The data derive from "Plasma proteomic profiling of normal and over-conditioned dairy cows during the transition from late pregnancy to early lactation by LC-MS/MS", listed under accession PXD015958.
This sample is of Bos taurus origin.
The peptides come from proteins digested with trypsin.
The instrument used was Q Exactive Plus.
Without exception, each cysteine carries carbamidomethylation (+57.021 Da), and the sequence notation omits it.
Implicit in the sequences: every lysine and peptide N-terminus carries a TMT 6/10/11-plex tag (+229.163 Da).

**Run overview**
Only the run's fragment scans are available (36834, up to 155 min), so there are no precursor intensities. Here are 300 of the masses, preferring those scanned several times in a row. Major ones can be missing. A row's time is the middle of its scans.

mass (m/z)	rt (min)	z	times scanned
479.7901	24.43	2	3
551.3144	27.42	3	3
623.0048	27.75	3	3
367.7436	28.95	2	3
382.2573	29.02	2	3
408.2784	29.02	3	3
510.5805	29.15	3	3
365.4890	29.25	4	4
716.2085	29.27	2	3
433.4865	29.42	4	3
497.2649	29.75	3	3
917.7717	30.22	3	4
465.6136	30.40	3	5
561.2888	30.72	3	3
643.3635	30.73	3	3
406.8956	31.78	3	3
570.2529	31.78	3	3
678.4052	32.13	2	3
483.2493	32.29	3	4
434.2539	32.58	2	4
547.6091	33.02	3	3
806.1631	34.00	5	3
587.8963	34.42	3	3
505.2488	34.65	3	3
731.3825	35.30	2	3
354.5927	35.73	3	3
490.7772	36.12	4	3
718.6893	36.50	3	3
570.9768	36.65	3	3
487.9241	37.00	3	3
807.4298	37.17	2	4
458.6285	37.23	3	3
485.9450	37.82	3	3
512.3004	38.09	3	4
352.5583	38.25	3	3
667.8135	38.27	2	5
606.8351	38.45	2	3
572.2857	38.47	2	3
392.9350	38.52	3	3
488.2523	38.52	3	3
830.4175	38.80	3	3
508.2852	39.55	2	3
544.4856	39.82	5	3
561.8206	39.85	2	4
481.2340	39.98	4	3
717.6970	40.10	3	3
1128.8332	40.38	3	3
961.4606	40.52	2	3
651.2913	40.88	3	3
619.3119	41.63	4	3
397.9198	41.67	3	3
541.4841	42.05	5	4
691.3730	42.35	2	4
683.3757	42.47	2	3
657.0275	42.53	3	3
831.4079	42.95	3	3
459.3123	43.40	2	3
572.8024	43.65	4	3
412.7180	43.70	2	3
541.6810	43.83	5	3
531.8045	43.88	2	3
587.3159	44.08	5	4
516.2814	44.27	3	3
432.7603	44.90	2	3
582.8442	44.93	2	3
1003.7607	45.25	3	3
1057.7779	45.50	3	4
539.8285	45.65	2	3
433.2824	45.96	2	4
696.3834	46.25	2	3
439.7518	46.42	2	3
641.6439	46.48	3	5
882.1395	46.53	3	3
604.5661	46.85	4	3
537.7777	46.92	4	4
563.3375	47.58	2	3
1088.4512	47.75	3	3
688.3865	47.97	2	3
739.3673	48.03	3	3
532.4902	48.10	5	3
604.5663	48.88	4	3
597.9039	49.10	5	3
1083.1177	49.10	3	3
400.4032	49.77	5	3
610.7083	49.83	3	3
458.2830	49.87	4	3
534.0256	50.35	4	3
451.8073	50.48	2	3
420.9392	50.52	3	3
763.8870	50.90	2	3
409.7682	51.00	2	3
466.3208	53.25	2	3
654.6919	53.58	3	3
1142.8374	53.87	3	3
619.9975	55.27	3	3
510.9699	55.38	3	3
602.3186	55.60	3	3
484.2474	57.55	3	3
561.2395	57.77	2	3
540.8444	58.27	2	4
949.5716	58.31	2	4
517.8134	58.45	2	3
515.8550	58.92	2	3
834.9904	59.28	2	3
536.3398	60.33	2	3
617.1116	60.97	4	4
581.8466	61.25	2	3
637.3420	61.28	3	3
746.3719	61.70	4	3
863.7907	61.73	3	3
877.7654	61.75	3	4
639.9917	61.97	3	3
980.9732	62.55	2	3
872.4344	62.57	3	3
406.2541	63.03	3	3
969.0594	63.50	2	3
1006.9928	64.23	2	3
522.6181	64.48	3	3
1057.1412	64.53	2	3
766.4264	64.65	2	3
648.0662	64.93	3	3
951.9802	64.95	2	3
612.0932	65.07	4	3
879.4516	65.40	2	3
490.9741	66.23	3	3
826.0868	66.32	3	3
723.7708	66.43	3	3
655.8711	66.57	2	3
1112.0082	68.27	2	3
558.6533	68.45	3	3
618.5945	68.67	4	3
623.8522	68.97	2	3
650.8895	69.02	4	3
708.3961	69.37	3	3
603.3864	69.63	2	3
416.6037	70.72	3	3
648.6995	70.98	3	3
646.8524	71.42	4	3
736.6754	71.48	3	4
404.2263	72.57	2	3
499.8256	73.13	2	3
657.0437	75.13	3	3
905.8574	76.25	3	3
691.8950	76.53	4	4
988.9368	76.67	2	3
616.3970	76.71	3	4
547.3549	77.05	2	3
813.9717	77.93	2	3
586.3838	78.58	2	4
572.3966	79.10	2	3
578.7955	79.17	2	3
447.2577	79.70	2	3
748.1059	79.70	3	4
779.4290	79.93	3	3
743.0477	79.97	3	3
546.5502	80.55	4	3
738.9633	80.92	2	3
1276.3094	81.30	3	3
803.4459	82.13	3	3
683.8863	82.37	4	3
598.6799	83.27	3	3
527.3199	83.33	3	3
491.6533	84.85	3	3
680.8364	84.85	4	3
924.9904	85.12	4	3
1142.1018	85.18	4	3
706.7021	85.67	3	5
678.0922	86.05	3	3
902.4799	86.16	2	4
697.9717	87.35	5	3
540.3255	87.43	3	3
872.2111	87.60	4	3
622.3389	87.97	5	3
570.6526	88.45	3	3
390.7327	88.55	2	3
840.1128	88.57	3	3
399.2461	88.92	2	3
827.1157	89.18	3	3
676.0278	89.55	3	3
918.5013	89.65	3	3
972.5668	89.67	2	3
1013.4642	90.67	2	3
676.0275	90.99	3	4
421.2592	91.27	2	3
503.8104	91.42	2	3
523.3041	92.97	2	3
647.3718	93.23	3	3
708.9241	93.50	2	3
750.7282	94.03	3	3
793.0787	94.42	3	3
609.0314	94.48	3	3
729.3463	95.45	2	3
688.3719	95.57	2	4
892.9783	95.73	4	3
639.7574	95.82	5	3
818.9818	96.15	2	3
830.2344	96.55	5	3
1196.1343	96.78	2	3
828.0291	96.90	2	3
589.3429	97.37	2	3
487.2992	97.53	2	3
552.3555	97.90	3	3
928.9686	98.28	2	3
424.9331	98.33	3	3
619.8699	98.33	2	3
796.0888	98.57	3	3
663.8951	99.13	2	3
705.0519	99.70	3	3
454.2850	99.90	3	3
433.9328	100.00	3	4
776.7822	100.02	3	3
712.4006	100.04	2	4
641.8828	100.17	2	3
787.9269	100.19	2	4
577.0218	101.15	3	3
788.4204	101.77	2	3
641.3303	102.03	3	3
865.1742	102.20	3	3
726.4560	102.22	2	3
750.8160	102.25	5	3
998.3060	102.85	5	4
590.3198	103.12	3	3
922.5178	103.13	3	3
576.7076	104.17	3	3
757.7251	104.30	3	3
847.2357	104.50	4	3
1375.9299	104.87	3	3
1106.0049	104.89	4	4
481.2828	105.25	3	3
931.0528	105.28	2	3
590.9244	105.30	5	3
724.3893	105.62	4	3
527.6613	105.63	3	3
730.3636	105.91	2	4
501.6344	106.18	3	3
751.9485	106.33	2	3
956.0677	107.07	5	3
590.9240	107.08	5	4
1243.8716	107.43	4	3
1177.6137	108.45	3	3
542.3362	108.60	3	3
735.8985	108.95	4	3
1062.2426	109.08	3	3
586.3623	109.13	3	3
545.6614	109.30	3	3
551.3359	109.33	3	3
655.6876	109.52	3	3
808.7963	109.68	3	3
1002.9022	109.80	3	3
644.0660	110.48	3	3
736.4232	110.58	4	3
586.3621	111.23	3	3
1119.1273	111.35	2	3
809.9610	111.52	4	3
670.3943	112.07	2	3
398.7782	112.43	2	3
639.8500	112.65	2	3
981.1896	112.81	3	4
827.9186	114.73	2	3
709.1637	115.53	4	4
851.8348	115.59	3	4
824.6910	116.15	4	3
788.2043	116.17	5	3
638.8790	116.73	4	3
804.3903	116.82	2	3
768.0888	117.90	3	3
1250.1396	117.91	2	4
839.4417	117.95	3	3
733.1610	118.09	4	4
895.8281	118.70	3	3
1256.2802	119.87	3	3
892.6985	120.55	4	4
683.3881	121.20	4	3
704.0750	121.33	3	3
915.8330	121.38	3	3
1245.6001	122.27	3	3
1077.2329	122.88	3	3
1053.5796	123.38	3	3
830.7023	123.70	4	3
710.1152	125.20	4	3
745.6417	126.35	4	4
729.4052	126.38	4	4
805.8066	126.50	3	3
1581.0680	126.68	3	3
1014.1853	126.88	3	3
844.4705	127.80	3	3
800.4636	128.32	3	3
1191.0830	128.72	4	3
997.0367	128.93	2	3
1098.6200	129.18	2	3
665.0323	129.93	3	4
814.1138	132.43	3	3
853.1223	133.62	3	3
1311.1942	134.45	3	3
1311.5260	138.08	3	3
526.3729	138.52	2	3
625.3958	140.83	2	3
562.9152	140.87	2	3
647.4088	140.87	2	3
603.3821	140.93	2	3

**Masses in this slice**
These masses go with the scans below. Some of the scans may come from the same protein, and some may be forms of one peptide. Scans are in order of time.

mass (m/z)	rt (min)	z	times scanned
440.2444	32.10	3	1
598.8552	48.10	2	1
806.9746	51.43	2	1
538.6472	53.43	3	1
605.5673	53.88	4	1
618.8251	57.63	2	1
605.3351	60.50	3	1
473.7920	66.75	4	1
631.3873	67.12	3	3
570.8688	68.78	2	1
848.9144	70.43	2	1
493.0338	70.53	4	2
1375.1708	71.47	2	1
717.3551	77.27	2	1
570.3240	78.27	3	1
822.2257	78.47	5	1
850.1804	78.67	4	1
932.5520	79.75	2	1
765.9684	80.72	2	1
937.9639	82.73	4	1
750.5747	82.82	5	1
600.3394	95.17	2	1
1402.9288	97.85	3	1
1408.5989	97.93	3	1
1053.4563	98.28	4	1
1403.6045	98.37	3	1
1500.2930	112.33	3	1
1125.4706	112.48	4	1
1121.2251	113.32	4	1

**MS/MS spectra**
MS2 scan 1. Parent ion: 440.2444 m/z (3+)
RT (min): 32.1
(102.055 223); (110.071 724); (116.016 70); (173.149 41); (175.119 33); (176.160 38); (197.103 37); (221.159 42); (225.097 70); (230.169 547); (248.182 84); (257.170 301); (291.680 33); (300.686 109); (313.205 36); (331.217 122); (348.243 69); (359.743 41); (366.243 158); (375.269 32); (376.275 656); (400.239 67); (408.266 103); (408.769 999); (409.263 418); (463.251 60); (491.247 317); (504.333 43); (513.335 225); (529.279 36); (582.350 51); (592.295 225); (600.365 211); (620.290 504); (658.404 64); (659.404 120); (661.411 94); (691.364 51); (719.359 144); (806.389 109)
Peak labels:
376.275: y1
513.335: y2
257.170: y2++
600.365: y3
300.686: y3++
331.217: b1
491.247: b2
620.290: b3
719.359: b4
806.389: b5
582.350: y3-H2O
291.680: y3-H2O++
463.251: a2
592.295: a3
691.364: a4
197.103: int(SH-CO)
225.097: int(SH)
102.055: imm(E)
110.071: imm(H)
230.169: tag ion
Assignment: TCEVSHK
Confidence: high
Source protein: IGK protein (IGK, Q05B55)

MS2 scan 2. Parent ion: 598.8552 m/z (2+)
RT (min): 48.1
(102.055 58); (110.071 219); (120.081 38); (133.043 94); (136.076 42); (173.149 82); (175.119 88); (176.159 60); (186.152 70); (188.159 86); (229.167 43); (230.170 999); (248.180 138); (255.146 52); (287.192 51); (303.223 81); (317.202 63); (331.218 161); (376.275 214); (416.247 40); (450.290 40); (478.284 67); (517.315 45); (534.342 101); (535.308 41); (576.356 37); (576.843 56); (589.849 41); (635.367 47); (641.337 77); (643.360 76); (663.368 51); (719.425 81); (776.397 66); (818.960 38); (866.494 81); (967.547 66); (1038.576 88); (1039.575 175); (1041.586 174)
Peak labels:
376.275: y1
534.342: y3
719.425: y5
866.494: y6
331.218: b1
478.284: b2
535.308: b3
663.368: b4
517.315: y3-NH3
303.223: a1
450.290: a2
635.367: a4
589.849: prec-H2O++
120.081: imm(F)
230.170: tag ion
Assignment: TFGQGTK
Confidence: fairly high
Source protein: IGK protein (IGK, Q05B55)

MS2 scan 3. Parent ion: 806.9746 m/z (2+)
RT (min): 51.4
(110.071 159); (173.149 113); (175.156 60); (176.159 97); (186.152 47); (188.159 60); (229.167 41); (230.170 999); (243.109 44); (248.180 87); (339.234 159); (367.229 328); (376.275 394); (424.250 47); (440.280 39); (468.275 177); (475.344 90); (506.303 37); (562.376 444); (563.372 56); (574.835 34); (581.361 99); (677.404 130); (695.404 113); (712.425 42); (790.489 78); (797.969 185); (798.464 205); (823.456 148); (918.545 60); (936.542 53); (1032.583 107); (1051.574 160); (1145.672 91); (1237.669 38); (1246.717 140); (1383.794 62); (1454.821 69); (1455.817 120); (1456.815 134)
Peak labels:
376.275: y1
475.344: y2
562.376: y3
677.404: y4
790.489: y5
918.545: y6
1032.583: y7
1145.672: y8
1246.717: y9
367.229: b1
468.275: b2
581.361: b3
695.404: b4
823.456: b5
936.542: b6
1051.574: b7
1237.669: b9
339.234: a1
440.280: a2
797.969: prec-H2O++
798.464: prec-NH3++
243.109: int(NQ)
110.071: imm(H)
230.170: tag ion
Assignment: HTLNQIDSVK
Confidence: high
Source protein: Alpha-2-HS-glycoprotein (AHSG, P12763)

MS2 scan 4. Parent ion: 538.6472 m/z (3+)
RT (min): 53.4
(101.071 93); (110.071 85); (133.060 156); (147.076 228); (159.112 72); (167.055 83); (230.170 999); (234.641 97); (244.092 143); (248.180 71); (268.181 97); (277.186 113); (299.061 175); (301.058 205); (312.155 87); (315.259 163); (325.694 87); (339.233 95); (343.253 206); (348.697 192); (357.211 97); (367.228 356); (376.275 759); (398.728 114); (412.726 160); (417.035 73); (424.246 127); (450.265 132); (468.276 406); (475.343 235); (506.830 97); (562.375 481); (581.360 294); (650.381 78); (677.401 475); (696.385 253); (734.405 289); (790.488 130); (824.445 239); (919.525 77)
Against scan 3, this peptide measures about 0.99 Da heavier. The peaks in common include scan 3's b1, b2, b3, y1, y2, y3, y4 and y5. Moved by the same mass: scan 3's b4 to 696.385, b5 to 824.445.
Peak labels:
376.275: y1
475.343: y2
562.375: y3
677.401: y4
790.488: y5
367.228: b1
468.276: b2
234.641: b2++
581.360: b3
696.385: b4
348.697: b4++
824.445: b5
412.726: b5++
450.265: b2-H2O
919.525: b6-H2O
339.233: a1
244.092: int(N[Deamidated]Q)
101.071: imm(Q)
110.071: imm(H)
230.170: tag ion
Assignment: HTLN[Deamidated]QIDSVK
Confidence: high
Source protein: Alpha-2-HS-glycoprotein (AHSG, P12763)

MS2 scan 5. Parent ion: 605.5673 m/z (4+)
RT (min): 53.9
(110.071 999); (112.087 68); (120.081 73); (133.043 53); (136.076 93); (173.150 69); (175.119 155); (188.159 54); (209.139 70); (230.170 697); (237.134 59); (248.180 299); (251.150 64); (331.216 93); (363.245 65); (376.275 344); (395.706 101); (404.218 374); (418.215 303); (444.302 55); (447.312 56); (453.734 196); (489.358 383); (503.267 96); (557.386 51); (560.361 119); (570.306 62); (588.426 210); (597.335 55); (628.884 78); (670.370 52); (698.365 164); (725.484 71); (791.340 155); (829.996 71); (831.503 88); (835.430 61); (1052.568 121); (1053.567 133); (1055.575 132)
Peak labels:
376.275: y1
489.358: y2
588.426: y3
725.484: y4
363.245: y4++
570.306: b3
698.365: b4
835.430: b5
418.215: b5++
453.734: b6++
503.267: b7++
791.340: b12++
670.370: a4
209.139: int(HV-CO)
237.134: int(HV)
251.150: int(IH)
110.071: imm(H)
133.043: imm(C(cam))
230.170: tag ion
Assignment: QQ[Ammonia-loss]TQHAVEGDCDIHVLK
Confidence: very low
Next best: Q[Ammonia-loss]QTQHAVEGDCDIHVLK (very low); QQTQ[Ammonia-loss]HAVEGDCDIHVLK (very low)
Same sequence; the site is what is uncertain.
Source protein: Alpha-2-HS-glycoprotein (AHSG, P12763), if the peptide is right

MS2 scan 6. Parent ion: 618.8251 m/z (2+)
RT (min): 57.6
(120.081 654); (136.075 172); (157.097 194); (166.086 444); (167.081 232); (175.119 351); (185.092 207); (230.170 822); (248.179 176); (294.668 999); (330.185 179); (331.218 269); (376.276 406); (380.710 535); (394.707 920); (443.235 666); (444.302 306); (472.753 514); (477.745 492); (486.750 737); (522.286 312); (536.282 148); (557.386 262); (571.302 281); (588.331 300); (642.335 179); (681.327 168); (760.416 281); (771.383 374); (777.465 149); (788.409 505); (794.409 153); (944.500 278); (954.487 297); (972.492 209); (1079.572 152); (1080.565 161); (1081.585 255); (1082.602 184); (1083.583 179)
Peak labels:
166.086: y1
588.331: b3
330.185: b4++
788.409: b5
394.707: b5++
443.235: b6++
972.492: b7
486.750: b7++
536.282: b8++
571.302: b3-NH3
642.335: b4-NH3
771.383: b5-NH3
954.487: b7-H2O
477.745: b7-H2O++
760.416: a5
944.500: a7
157.097: int(PS-CO)
167.081: int(PS-H2O)
185.092: int(PS)
120.081: imm(F)
230.170: tag ion
Assignment: RSDAEPSVF
Confidence: high
Source protein: IGK protein (IGK, Q05B55)

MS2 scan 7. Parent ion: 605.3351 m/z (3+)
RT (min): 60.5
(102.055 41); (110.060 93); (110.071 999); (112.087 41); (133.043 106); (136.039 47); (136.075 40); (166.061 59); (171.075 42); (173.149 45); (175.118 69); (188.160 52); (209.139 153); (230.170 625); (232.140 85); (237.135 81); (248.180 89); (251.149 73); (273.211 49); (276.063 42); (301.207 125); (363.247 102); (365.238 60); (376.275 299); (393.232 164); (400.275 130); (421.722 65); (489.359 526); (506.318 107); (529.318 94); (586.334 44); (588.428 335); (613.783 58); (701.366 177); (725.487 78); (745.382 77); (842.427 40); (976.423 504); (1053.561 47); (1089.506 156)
Peak labels:
376.275: y1
489.359: y2
588.428: y3
725.487: y4
363.247: y4++
301.207: b1
400.275: b2
529.318: b3
586.334: b4
701.366: b5
976.423: b7
1089.506: b8
613.783: b9++
273.211: a1
209.139: int(HV-CO)
237.135: int(HV)
251.149: int(IH)
276.063: int(DC)
102.055: imm(E)
110.071: imm(H)
133.043: imm(C(cam))
230.170: tag ion
Assignment: AVEGDCDIHVLK
Confidence: high
Source protein: Alpha-2-HS-glycoprotein (AHSG, P12763)

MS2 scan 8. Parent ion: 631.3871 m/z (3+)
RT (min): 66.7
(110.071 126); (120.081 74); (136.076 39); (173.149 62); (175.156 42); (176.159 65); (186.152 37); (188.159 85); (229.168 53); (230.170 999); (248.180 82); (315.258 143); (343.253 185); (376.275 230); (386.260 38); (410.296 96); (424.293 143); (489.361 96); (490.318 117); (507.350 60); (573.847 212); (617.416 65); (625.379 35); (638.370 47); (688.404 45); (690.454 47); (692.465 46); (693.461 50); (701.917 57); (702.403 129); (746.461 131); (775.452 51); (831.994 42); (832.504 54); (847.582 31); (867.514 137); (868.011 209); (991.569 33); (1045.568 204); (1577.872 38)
Peak labels:
376.275: y1
489.361: y2
617.416: y3
746.461: y4
1045.568: y7
701.917: y8++
775.452: y9++
343.253: b1
490.318: b2
847.582: b3
424.293: b3++
573.847: b6++
638.370: b7++
702.403: b8++
315.258: a1
625.379: prec-H2O+++
120.081: imm(F)
230.170: tag ion
Assignment: LFKPSDEQLK
Confidence: high
Source protein: IGK protein (IGK, Q05B55)

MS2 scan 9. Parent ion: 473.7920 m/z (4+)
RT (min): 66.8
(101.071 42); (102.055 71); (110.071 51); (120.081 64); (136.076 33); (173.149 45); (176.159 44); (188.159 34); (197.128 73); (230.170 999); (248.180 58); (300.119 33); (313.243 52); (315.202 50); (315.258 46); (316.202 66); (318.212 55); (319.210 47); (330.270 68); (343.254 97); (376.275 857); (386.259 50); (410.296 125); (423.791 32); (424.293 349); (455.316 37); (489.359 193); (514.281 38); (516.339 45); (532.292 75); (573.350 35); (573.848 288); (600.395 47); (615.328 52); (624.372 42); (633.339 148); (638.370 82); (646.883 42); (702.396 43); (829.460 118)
Same neutral mass as scan 8, in a different charge state and at about the same time. The peaks in common include scan 8's b1, b3++, b6++, b7++, b8++, y1 and y2.
Peak labels:
376.275: y1
489.359: y2
343.254: b1
424.293: b3++
516.339: b5++
573.848: b6++
638.370: b7++
702.396: b8++
600.395: y3-NH3
514.281: y7-H2O++
315.258: a1
300.119: int(PSD)
455.316: int(KP)
101.071: imm(Q)
102.055: imm(E)
120.081: imm(F)
230.170: tag ion
Assignment: LFKPSDEQLK
Confidence: high
Source protein: IGK protein (IGK, Q05B55)

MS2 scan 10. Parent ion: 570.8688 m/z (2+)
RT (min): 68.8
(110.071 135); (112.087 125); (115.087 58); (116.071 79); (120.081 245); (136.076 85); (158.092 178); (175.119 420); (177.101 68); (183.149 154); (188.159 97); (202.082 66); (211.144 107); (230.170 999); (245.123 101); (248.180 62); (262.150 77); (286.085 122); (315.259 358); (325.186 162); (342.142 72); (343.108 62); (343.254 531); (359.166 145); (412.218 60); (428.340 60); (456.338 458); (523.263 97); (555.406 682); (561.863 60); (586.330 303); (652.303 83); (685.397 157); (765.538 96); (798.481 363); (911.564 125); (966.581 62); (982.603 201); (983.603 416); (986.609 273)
Peak labels:
175.119: y1
262.150: y2
586.330: y5
685.397: y6
798.481: y7
343.254: b1
456.338: b2
555.406: b3
765.538: b5
158.092: y1-NH3
245.123: y2-NH3
359.166: y3-NH3
315.259: a1
428.340: a2
561.863: prec-H2O++
183.149: int(PL-CO)
202.082: int(NS)
211.144: int(PL)
325.186: int(PLN)
412.218: int(PLNS)
112.087: imm(R-NH3)
230.170: tag ion
Assignment: IIVPLNSR
Confidence: high
Source protein: Joining chain of multimeric IgA and IgM (JCHAIN, A0AAA9SFD8)

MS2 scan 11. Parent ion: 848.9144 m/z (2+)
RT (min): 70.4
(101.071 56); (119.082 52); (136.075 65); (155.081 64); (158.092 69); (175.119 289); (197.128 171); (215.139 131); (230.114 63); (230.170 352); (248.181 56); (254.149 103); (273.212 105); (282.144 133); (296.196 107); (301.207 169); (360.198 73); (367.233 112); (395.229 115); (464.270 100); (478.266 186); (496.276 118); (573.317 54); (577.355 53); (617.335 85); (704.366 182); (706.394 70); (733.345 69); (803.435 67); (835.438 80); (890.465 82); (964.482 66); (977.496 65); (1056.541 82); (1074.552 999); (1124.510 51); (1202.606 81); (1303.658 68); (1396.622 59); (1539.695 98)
Peak labels:
175.119: y1
573.317: y5
733.345: y6
1396.622: y11
301.207: b1
464.270: b2
577.355: b3
706.394: b4
835.438: b5
964.482: b6
1124.510: b7
158.092: y1-NH3
273.212: a1
136.075: imm(Y)
230.170: tag ion
Assignment: AYLEEECPGMLR
Confidence: high
Source protein: Zinc-alpha-2-glycoprotein (AZGP1, Q3ZCH5)

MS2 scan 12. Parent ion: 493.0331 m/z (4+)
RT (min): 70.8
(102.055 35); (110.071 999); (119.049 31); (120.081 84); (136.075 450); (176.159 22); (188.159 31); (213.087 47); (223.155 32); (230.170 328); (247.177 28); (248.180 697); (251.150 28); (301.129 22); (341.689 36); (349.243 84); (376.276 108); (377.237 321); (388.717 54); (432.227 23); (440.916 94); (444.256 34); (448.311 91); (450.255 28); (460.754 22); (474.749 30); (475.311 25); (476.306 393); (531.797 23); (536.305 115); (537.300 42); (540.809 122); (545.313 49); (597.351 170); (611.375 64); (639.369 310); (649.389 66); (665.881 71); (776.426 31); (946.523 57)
Peak labels: -
Assignment: not identified

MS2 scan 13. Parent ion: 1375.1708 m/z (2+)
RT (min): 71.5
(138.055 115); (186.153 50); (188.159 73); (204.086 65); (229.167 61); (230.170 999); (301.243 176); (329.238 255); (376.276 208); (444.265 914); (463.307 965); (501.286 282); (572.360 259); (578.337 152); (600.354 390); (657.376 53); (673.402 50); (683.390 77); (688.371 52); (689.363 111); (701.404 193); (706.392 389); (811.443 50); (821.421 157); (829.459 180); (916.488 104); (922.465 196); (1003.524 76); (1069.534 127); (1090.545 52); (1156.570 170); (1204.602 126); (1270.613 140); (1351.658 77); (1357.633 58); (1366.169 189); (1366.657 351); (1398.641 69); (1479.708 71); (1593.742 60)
Peak labels:
376.276: y1
463.307: y2
578.337: y3
706.392: y4
821.421: y5
922.465: y6
1069.534: y7
1156.570: y8
1270.613: y9
329.238: b1
444.265: b2
501.286: b3
600.354: b4
701.404: b5
829.459: b6
916.488: b7
1003.524: b8
1090.545: b9
1204.602: b10
1351.658: b11
1479.708: b12
688.371: y4-H2O
689.363: y4-NH3
683.390: b5-H2O
811.443: b6-H2O
301.243: a1
572.360: a4
673.402: a5
1366.169: prec-H2O++
1366.657: prec-NH3++
230.170: tag ion
Assignment: VDGVTQSSSNFQNSFTDQDSK
Confidence: high
Source protein: IGK protein (IGK, Q05B55)

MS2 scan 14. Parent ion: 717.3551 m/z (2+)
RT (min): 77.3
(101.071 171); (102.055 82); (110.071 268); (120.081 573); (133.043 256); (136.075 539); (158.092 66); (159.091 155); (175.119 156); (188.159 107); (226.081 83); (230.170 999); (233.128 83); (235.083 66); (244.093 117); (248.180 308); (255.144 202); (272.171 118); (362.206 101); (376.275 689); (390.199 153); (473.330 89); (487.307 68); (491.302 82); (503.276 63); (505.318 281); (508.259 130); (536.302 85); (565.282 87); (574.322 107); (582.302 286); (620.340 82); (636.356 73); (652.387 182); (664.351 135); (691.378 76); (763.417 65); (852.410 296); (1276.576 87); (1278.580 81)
Peak labels:
175.119: y1
272.171: y2
582.302: y4
390.199: b1
574.322: b3
852.410: b5
158.092: y1-NH3
255.144: y2-NH3
362.206: a1
120.081: imm(F)
133.043: imm(C(cam))
136.075: imm(Y)
230.170: tag ion
Assignment: CLAYDFYPR
Confidence: high
Source protein: Zinc-alpha-2-glycoprotein (AZGP1, Q3ZCH5)

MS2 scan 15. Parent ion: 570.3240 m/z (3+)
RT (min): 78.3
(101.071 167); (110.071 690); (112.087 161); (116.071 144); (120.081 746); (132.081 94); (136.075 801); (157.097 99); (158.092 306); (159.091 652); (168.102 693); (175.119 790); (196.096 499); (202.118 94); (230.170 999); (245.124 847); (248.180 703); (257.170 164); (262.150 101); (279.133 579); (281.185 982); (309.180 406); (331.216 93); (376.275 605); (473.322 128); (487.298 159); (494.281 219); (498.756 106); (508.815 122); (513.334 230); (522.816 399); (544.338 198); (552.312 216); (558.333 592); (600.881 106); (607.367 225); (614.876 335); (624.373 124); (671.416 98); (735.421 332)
Peak labels:
376.275: y1
513.334: y2
257.170: y2++
331.216: b1
494.281: b2
607.367: b3
735.421: b4
624.373: y3-NH3
101.071: imm(Q)
110.071: imm(H)
120.081: imm(F)
136.075: imm(Y)
159.091: imm(W)
230.170: tag ion
Assignment: TYLQWFQHK
Confidence: high
Source protein: IGK protein (IGK, Q05B55)

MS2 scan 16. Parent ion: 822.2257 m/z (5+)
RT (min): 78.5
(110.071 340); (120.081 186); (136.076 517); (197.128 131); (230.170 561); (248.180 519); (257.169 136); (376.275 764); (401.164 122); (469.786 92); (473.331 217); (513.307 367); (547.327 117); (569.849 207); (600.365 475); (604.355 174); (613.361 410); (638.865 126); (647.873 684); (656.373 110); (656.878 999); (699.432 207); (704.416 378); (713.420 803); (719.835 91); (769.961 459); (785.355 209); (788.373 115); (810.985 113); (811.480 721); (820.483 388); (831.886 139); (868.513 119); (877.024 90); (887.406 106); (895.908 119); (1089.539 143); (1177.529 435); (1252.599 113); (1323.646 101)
Peak labels:
376.275: y1
257.169: y2++
600.365: y3
699.432: y4
1089.539: y7
1252.599: y8
1323.646: y9
719.835: y10++
788.373: y11++
831.886: y12++
895.908: y13++
1177.529: y18++
785.355: y18+++
469.786: b4++
513.307: b5++
569.849: b6++
613.361: b7++
656.878: b8++
713.420: b9++
769.961: b10++
820.483: b11++
877.024: b12++
887.406: y13-NH3++
604.355: b7-H2O++
647.873: b8-H2O++
704.416: b9-H2O++
811.480: b11-H2O++
868.513: b12-NH3++
401.164: int(PSSE)
110.071: imm(H)
136.076: imm(Y)
230.170: tag ion
Assignment: KSTYSLSSILTLPSSEYQSHDAYTCEVSHK isolated at M+1
Confidence: high
Source protein: IGK protein (IGK, Q05B55)

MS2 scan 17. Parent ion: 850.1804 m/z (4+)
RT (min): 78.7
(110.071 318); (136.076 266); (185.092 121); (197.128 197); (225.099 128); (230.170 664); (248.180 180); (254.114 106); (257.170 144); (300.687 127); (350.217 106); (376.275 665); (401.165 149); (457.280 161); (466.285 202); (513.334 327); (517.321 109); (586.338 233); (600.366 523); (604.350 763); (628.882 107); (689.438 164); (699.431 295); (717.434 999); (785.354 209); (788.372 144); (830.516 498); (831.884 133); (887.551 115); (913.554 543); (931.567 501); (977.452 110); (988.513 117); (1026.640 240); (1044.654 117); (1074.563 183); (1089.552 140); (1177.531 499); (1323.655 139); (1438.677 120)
Against scan 1, the neutral mass is about 2078.98 Da heavier. Recurring here: scan 1's y1, y2, y2++, y3 and y3++.
Peak labels:
376.275: y1
513.334: y2
257.170: y2++
600.366: y3
300.687: y3++
699.431: y4
350.217: y4++
988.513: y6
1089.552: y7
1323.655: y9
1438.677: y10
788.372: y11++
831.884: y12++
977.452: y14++
1177.531: y18++
785.354: y18+++
517.321: b3
604.350: b4
717.434: b5
830.516: b6
931.567: b7
1044.654: b8
586.338: b4-H2O
913.554: b7-H2O
1026.640: b8-H2O
689.438: a5
185.092: int(PS)
225.099: int(SH)
401.165: int(PSSE)
110.071: imm(H)
136.076: imm(Y)
230.170: tag ion
Assignment: SLSSILTLPSSEYQSHDAYTCEVSHK
Confidence: high
Source protein: IGK protein (IGK, Q05B55)

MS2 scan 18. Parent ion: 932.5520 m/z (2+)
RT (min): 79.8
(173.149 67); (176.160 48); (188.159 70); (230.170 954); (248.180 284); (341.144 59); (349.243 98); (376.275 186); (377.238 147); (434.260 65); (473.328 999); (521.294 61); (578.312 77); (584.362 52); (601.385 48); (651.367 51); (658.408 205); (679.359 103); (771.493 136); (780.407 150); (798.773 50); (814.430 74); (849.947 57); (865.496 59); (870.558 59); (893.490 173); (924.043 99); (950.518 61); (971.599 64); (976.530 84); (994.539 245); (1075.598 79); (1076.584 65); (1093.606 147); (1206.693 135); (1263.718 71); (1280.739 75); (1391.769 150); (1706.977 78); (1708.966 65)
Peak labels:
376.275: y1
473.328: y2
1206.693: y8
658.408: b4
771.493: b5
1391.769: b10
1076.584: y7-NH3
924.043: prec-NH3++
230.170: tag ion
Assignment: ILSDLNLVMYPK
Confidence: low
Source protein: F-actin-capping protein subunit alpha (CAPZA3, Q32KS3), if the peptide is right

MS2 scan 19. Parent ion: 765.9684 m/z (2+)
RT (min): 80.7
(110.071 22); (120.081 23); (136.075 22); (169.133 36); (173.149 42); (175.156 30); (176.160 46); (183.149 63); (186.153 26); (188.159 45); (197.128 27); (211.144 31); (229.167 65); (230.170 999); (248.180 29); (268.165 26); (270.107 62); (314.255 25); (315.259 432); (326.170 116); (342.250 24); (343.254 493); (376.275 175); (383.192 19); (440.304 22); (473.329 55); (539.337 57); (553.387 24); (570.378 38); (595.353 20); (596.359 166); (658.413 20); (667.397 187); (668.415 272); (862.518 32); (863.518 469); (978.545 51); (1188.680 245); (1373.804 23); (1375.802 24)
Peak labels:
376.275: y1
539.337: y2
596.359: y3
667.397: y4
863.518: y6
978.545: y7
1188.680: y9
343.254: b1
440.304: b2
553.387: b3
668.415: b4
315.259: a1
169.133: int(PV-CO)
183.149: int(PL-CO)
197.128: int(PV)
211.144: int(PL)
268.165: int(PVA)
326.170: int(PLD)
383.192: int(DPVA)
136.075: imm(Y)
230.170: tag ion
Assignment: IPLDPVAGYK
Confidence: high
Source protein: Alpha-2-HS-glycoprotein (AHSG, P12763)

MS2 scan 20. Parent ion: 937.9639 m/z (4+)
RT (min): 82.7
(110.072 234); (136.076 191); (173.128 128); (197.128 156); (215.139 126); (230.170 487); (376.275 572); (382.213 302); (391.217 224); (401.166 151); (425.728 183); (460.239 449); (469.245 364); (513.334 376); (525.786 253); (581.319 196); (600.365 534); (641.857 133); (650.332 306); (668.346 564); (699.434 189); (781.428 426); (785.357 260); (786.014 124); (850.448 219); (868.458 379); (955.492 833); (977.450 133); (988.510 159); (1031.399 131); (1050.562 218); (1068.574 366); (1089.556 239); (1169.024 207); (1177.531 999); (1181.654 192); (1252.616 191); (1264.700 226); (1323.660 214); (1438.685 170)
Compared with scan 17, the neutral mass is about 351.13 Da heavier. Shared peaks include that scan's y4, y6, y7, y9, y10, y14++, y18++ and y18+++. Moved by the same mass: scan 17's b3 to 868.458 (b6 here), b4 to 955.492 (b7 here), b5 to 1068.574 (b8 here), b6 to 1181.654 (b9 here).
Peak labels:
376.275: y1
513.334: y2
600.365: y3
699.434: y4
988.510: y6
1089.556: y7
1252.616: y8
1323.660: y9
1438.685: y10
977.450: y14++
1177.531: y18++
785.357: y18+++
668.346: b4
781.428: b5
868.458: b6
955.492: b7
1068.574: b8
1181.654: b9
1169.024: y18-NH3++
650.332: b4-H2O
850.448: b6-H2O
1050.562: b8-H2O
1264.700: b10-H2O
197.128: int(LT-H2O)
215.139: int(LT)
401.166: int(PSSE)
110.072: imm(H)
136.076: imm(Y)
230.170: tag ion
Assignment: STYSLSSILTLPSSEYQSHDAYTCEVSHK
Confidence: high
Source protein: IGK protein (IGK, Q05B55)

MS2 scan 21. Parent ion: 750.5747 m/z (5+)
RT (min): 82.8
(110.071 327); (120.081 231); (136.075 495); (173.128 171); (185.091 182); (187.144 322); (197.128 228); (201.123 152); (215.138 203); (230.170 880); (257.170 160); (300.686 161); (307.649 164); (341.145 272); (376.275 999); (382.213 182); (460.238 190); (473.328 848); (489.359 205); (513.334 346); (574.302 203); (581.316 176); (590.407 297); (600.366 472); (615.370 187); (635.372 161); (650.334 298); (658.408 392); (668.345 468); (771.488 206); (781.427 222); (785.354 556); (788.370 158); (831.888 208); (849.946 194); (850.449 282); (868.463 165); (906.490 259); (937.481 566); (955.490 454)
The same neutral mass as scan 20, at another charge and at about the same time. Shared peaks include scan 20's b4, b5, b6, b7, y1, y2, y3 and y18+++.
Peak labels:
376.275: y1
513.334: y2
257.170: y2++
600.366: y3
300.686: y3++
788.370: y11++
831.888: y12++
785.354: y18+++
581.316: b3
668.345: b4
781.427: b5
868.463: b6
955.490: b7
650.334: b4-H2O
850.449: b6-H2O
937.481: b7-H2O
173.128: int(SL-CO)
185.091: int(PS)
187.144: int(LT-CO)
197.128: int(LT-H2O)
201.123: int(SL)
215.138: int(LT)
110.071: imm(H)
136.075: imm(Y)
230.170: tag ion
Assignment: STYSLSSILTLPSSEYQSHDAYTCEVSHK
Confidence: fairly high
Source protein: IGK protein (IGK, Q05B55)

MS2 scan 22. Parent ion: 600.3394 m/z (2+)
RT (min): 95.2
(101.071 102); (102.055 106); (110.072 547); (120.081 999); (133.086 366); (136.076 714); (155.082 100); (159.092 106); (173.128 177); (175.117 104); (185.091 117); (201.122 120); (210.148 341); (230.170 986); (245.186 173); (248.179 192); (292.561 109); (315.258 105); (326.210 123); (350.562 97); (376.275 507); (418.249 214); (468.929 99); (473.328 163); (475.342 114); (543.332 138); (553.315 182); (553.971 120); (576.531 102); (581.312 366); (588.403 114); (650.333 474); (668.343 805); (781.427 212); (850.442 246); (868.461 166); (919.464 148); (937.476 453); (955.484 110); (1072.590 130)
Against scan 20, this peptide measures about 2549.16 Da lighter. The peaks in common include scan 20's b4, b5, b6 and b7.
Peak labels:
245.186: y2
418.249: b2
581.312: b3
668.343: b4
781.427: b5
868.461: b6
955.484: b7
650.333: b4-H2O
850.442: b6-H2O
937.476: b7-H2O
553.315: a3
136.076: imm(Y)
230.170: tag ion
Assignment: STYSLSSIL
Confidence: high
Source protein: IGK protein (IGK, Q05B55)

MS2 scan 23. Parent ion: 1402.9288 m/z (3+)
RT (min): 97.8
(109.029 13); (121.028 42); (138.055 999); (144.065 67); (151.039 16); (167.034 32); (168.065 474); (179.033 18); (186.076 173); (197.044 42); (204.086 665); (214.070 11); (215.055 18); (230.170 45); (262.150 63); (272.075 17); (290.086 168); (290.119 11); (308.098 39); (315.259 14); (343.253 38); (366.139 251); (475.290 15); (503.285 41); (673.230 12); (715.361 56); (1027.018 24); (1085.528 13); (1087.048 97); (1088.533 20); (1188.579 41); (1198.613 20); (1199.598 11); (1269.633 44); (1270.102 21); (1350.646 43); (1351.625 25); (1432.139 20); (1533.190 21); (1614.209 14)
Peak labels:
262.150: y2
343.253: b1
503.285: b2
715.361: b4
1085.528: b7
1198.613: b8
315.259: a1
475.290: a2
138.055: oxonium HexNAc fragment
144.065: oxonium HexNAc fragment
168.065: oxonium HexNAc-2H2O
186.076: oxonium HexNAc-H2O
204.086: oxonium HexNAc
290.086: oxonium NeuGc-H2O
308.098: oxonium NeuGc
366.139: oxonium HexHexNAc
1087.048: Y1++
1188.579: Y2++
230.170: tag ion
Assignment: LCPDCPLLAPLN[Glycan:HexNAc4Hex5NeuGc2]DSR
Confidence: fairly high
Source protein: Alpha-2-HS-glycoprotein (AHSG, P12763)

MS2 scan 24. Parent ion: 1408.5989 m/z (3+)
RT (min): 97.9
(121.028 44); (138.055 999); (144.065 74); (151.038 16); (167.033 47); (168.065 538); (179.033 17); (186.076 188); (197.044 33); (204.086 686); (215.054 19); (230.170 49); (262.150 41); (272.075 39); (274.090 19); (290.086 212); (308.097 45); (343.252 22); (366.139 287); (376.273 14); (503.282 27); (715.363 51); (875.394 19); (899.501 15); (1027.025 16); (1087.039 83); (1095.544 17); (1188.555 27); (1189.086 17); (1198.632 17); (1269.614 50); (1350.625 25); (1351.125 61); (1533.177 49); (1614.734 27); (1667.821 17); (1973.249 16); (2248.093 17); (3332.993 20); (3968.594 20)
Peak labels:
262.150: y2
343.252: b1
503.282: b2
715.363: b4
875.394: b5
138.055: oxonium HexNAc fragment
144.065: oxonium HexNAc fragment
168.065: oxonium HexNAc-2H2O
186.076: oxonium HexNAc-H2O
204.086: oxonium HexNAc
290.086: oxonium NeuGc-H2O
308.097: oxonium NeuGc
366.139: oxonium HexHexNAc
1087.039: Y1++
1269.614: Y3++
1350.625: Y4++
230.170: tag ion
1351.125: Y4++ isotope
Assignment: LCPDCPLLAPLN[Glycan:HexNAc4Hex7NeuGc1]DSR
Confidence: fairly high
Source protein: Alpha-2-HS-glycoprotein (AHSG, P12763)

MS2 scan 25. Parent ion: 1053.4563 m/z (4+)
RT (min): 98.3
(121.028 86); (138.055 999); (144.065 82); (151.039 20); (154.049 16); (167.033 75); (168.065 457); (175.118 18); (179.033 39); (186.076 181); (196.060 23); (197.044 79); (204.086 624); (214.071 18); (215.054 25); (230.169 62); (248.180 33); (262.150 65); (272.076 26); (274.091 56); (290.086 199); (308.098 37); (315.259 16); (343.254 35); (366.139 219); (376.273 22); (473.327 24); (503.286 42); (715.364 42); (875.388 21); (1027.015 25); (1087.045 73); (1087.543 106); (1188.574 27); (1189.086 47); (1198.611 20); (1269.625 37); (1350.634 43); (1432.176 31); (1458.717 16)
Peak labels:
175.118: y1
262.150: y2
343.254: b1
503.286: b2
715.364: b4
875.388: b5
1198.611: b8
315.259: a1
138.055: oxonium HexNAc fragment
144.065: oxonium HexNAc fragment
168.065: oxonium HexNAc-2H2O
186.076: oxonium HexNAc-H2O
204.086: oxonium HexNAc
366.139: oxonium HexHexNAc
1087.045: Y1++
1188.574: Y2++
1350.634: Y4++
230.169: tag ion
1087.543: Y1++ isotope
Assignment: LCPDCPLLAPLNDSR plus an N-glycan near 2239 Da; its composition is open, taking the precursor as the M+2 isotope peak
Confidence: fairly high
Source protein: Alpha-2-HS-glycoprotein (AHSG, P12763)

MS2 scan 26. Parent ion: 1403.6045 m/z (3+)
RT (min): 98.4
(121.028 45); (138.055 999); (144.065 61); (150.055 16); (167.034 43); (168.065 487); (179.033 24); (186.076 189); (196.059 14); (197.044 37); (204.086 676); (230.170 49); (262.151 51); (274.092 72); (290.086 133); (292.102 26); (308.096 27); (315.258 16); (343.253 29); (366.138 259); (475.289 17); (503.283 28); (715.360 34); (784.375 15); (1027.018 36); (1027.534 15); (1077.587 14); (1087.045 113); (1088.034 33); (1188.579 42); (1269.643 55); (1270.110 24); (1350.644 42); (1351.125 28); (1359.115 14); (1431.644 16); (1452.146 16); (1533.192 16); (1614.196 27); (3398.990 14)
Peak labels:
262.151: y2
343.253: b1
503.283: b2
715.360: b4
1269.643: b9
315.258: a1
475.289: a2
138.055: oxonium HexNAc fragment
144.065: oxonium HexNAc fragment
168.065: oxonium HexNAc-2H2O
186.076: oxonium HexNAc-H2O
204.086: oxonium HexNAc
366.138: oxonium HexHexNAc
1087.045: Y1++
1188.579: Y2++
1350.644: Y4++
1431.644: Y5++
230.170: tag ion
Assignment: LCPDCPLLAPLNDSR plus an N-glycan near 2239 Da; its composition is open
Confidence: fairly high
Source protein: Alpha-2-HS-glycoprotein (AHSG, P12763)

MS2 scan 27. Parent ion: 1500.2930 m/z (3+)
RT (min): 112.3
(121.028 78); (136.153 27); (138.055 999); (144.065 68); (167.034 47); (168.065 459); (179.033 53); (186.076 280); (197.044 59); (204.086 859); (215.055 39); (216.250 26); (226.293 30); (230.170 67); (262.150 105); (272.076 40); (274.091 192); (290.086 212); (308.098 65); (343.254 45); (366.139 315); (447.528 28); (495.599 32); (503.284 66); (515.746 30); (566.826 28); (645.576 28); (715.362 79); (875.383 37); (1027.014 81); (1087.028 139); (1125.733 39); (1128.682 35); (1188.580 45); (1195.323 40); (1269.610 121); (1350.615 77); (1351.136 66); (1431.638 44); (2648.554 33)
Peak labels:
262.150: y2
343.254: b1
503.284: b2
715.362: b4
875.383: b5
138.055: oxonium HexNAc fragment
144.065: oxonium HexNAc fragment
168.065: oxonium HexNAc-2H2O
186.076: oxonium HexNAc-H2O
204.086: oxonium HexNAc
274.091: oxonium NeuAc-H2O
366.139: oxonium HexHexNAc
1188.580: Y2++
1269.610: Y3++
230.170: tag ion
Assignment: LCPDCPLLAPLNDSR plus an N-glycan near 2529 Da; its composition is open
Confidence: fairly high
Source protein: Alpha-2-HS-glycoprotein (AHSG, P12763)

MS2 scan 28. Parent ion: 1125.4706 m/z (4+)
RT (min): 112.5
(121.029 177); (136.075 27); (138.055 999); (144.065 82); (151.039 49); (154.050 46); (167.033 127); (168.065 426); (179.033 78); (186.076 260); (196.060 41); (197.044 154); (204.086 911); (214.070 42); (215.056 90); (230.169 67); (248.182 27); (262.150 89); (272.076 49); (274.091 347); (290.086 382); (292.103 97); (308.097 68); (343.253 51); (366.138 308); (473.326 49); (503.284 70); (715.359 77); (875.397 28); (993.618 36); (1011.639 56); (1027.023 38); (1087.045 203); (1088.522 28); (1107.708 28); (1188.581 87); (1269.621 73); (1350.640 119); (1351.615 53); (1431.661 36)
Peak labels:
262.150: y2
343.253: b1
503.284: b2
715.359: b4
875.397: b5
138.055: oxonium HexNAc fragment
144.065: oxonium HexNAc fragment
168.065: oxonium HexNAc-2H2O
186.076: oxonium HexNAc-H2O
204.086: oxonium HexNAc
274.091: oxonium NeuAc-H2O
290.086: oxonium NeuGc-H2O
292.103: oxonium NeuAc
308.097: oxonium NeuGc
366.138: oxonium HexHexNAc
1087.045: Y1++
1188.581: Y2++
1350.640: Y4++
1431.661: Y5++
230.169: tag ion
Assignment: LCPDCPLLAPLN[Glycan:HexNAc4Hex5NeuAc1NeuGc2]DSR isolated at M+1
Confidence: fairly high
Source protein: Alpha-2-HS-glycoprotein (AHSG, P12763)

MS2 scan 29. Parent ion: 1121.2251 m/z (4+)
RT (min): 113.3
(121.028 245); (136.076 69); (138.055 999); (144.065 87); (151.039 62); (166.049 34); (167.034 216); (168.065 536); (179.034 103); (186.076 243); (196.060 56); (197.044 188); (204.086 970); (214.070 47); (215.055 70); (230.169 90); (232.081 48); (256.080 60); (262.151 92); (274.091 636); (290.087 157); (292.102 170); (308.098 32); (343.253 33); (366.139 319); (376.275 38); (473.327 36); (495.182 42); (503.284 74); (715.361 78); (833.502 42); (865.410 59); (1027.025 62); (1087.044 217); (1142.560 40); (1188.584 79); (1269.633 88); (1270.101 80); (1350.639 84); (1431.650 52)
Peak labels:
262.151: y2
343.253: b1
503.284: b2
715.361: b4
1269.633: b9
138.055: oxonium HexNAc fragment
144.065: oxonium HexNAc fragment
168.065: oxonium HexNAc-2H2O
186.076: oxonium HexNAc-H2O
204.086: oxonium HexNAc
274.091: oxonium NeuAc-H2O
290.087: oxonium NeuGc-H2O
292.102: oxonium NeuAc
308.098: oxonium NeuGc
366.139: oxonium HexHexNAc
1087.044: Y1++
1188.584: Y2++
1350.639: Y4++
1431.650: Y5++
230.169: tag ion
Assignment: LCPDCPLLAPLN[Glycan:HexNAc4Hex5NeuAc2NeuGc1]DSR
Confidence: fairly high
Source protein: Alpha-2-HS-glycoprotein (AHSG, P12763)

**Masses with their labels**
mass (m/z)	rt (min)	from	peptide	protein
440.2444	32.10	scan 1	TCEVSHK	IGK
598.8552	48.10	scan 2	TFGQGTK	IGK
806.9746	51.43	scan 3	HTLNQIDSVK	AHSG
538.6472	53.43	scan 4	HTLN[Deamidated]QIDSVK	AHSG
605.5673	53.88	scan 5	QQ[Ammonia-loss]TQHAVEGDCDIHVLK (only a guess)	AHSG, if the peptide is right
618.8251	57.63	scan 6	RSDAEPSVF	IGK
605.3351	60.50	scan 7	AVEGDCDIHVLK	AHSG
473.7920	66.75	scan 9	LFKPSDEQLK	IGK
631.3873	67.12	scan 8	LFKPSDEQLK	IGK
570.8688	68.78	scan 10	IIVPLNSR	JCHAIN
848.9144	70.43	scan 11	AYLEEECPGMLR	AZGP1
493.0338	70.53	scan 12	no label	-
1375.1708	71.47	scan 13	VDGVTQSSSNFQNSFTDQDSK	IGK
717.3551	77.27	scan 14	CLAYDFYPR	AZGP1
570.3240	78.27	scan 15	TYLQWFQHK	IGK
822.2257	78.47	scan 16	KSTYSLSSILTLPSSEYQSHDAYTCEVSHK isolated at M+1	IGK
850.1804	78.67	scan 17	SLSSILTLPSSEYQSHDAYTCEVSHK	IGK
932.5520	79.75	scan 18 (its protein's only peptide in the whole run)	ILSDLNLVMYPK (only a guess)	CAPZA3, if the peptide is right (rests on one peptide)
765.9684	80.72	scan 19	IPLDPVAGYK	AHSG
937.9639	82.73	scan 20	STYSLSSILTLPSSEYQSHDAYTCEVSHK	IGK
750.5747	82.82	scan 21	STYSLSSILTLPSSEYQSHDAYTCEVSHK	IGK
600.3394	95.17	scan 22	STYSLSSIL	IGK
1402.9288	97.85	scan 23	LCPDCPLLAPLN[Glycan:HexNAc4Hex5NeuGc2]DSR	AHSG
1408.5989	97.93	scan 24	LCPDCPLLAPLN[Glycan:HexNAc4Hex7NeuGc1]DSR	AHSG
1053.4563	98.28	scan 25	LCPDCPLLAPLNDSR plus an N-glycan near 2239 Da; its composition is open, taking the precursor as the M+2 isotope peak	AHSG
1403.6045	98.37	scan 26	LCPDCPLLAPLNDSR carrying about 2239 Da of N-glycan of unsettled composition	AHSG
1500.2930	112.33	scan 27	LCPDCPLLAPLNDSR with an N-glycan of about 2529 Da, composition not settled	AHSG
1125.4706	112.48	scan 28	LCPDCPLLAPLN[Glycan:HexNAc4Hex5NeuAc1NeuGc2]DSR isolated at M+1	AHSG
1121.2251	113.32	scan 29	LCPDCPLLAPLN[Glycan:HexNAc4Hex5NeuAc2NeuGc1]DSR	AHSG

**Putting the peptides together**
- Scans 1, 2, 6, 8, 9, 13, 15, 16, 17, 20, 21 and 22: 10 peptides of IGK protein (IGK, Q05B55). These scans cover residues 56-64, 122-128, 133-151 and 175-225 of its 240 residues.
- Scans 3, 4, 7, 19, 23, 24, 25, 26, 27, 28 and 29: 4 peptides of Alpha-2-HS-glycoprotein (AHSG, P12763). These scans cover residues 19-28, 58-67, 109-120 and 145-159 of its 359 residues. Scan 5 may belong here too.
- Scans 11 and 14: 2 peptides of Zinc-alpha-2-glycoprotein (AZGP1, Q3ZCH5). These scans cover residues 177-188 and 222-230 of its 299 residues.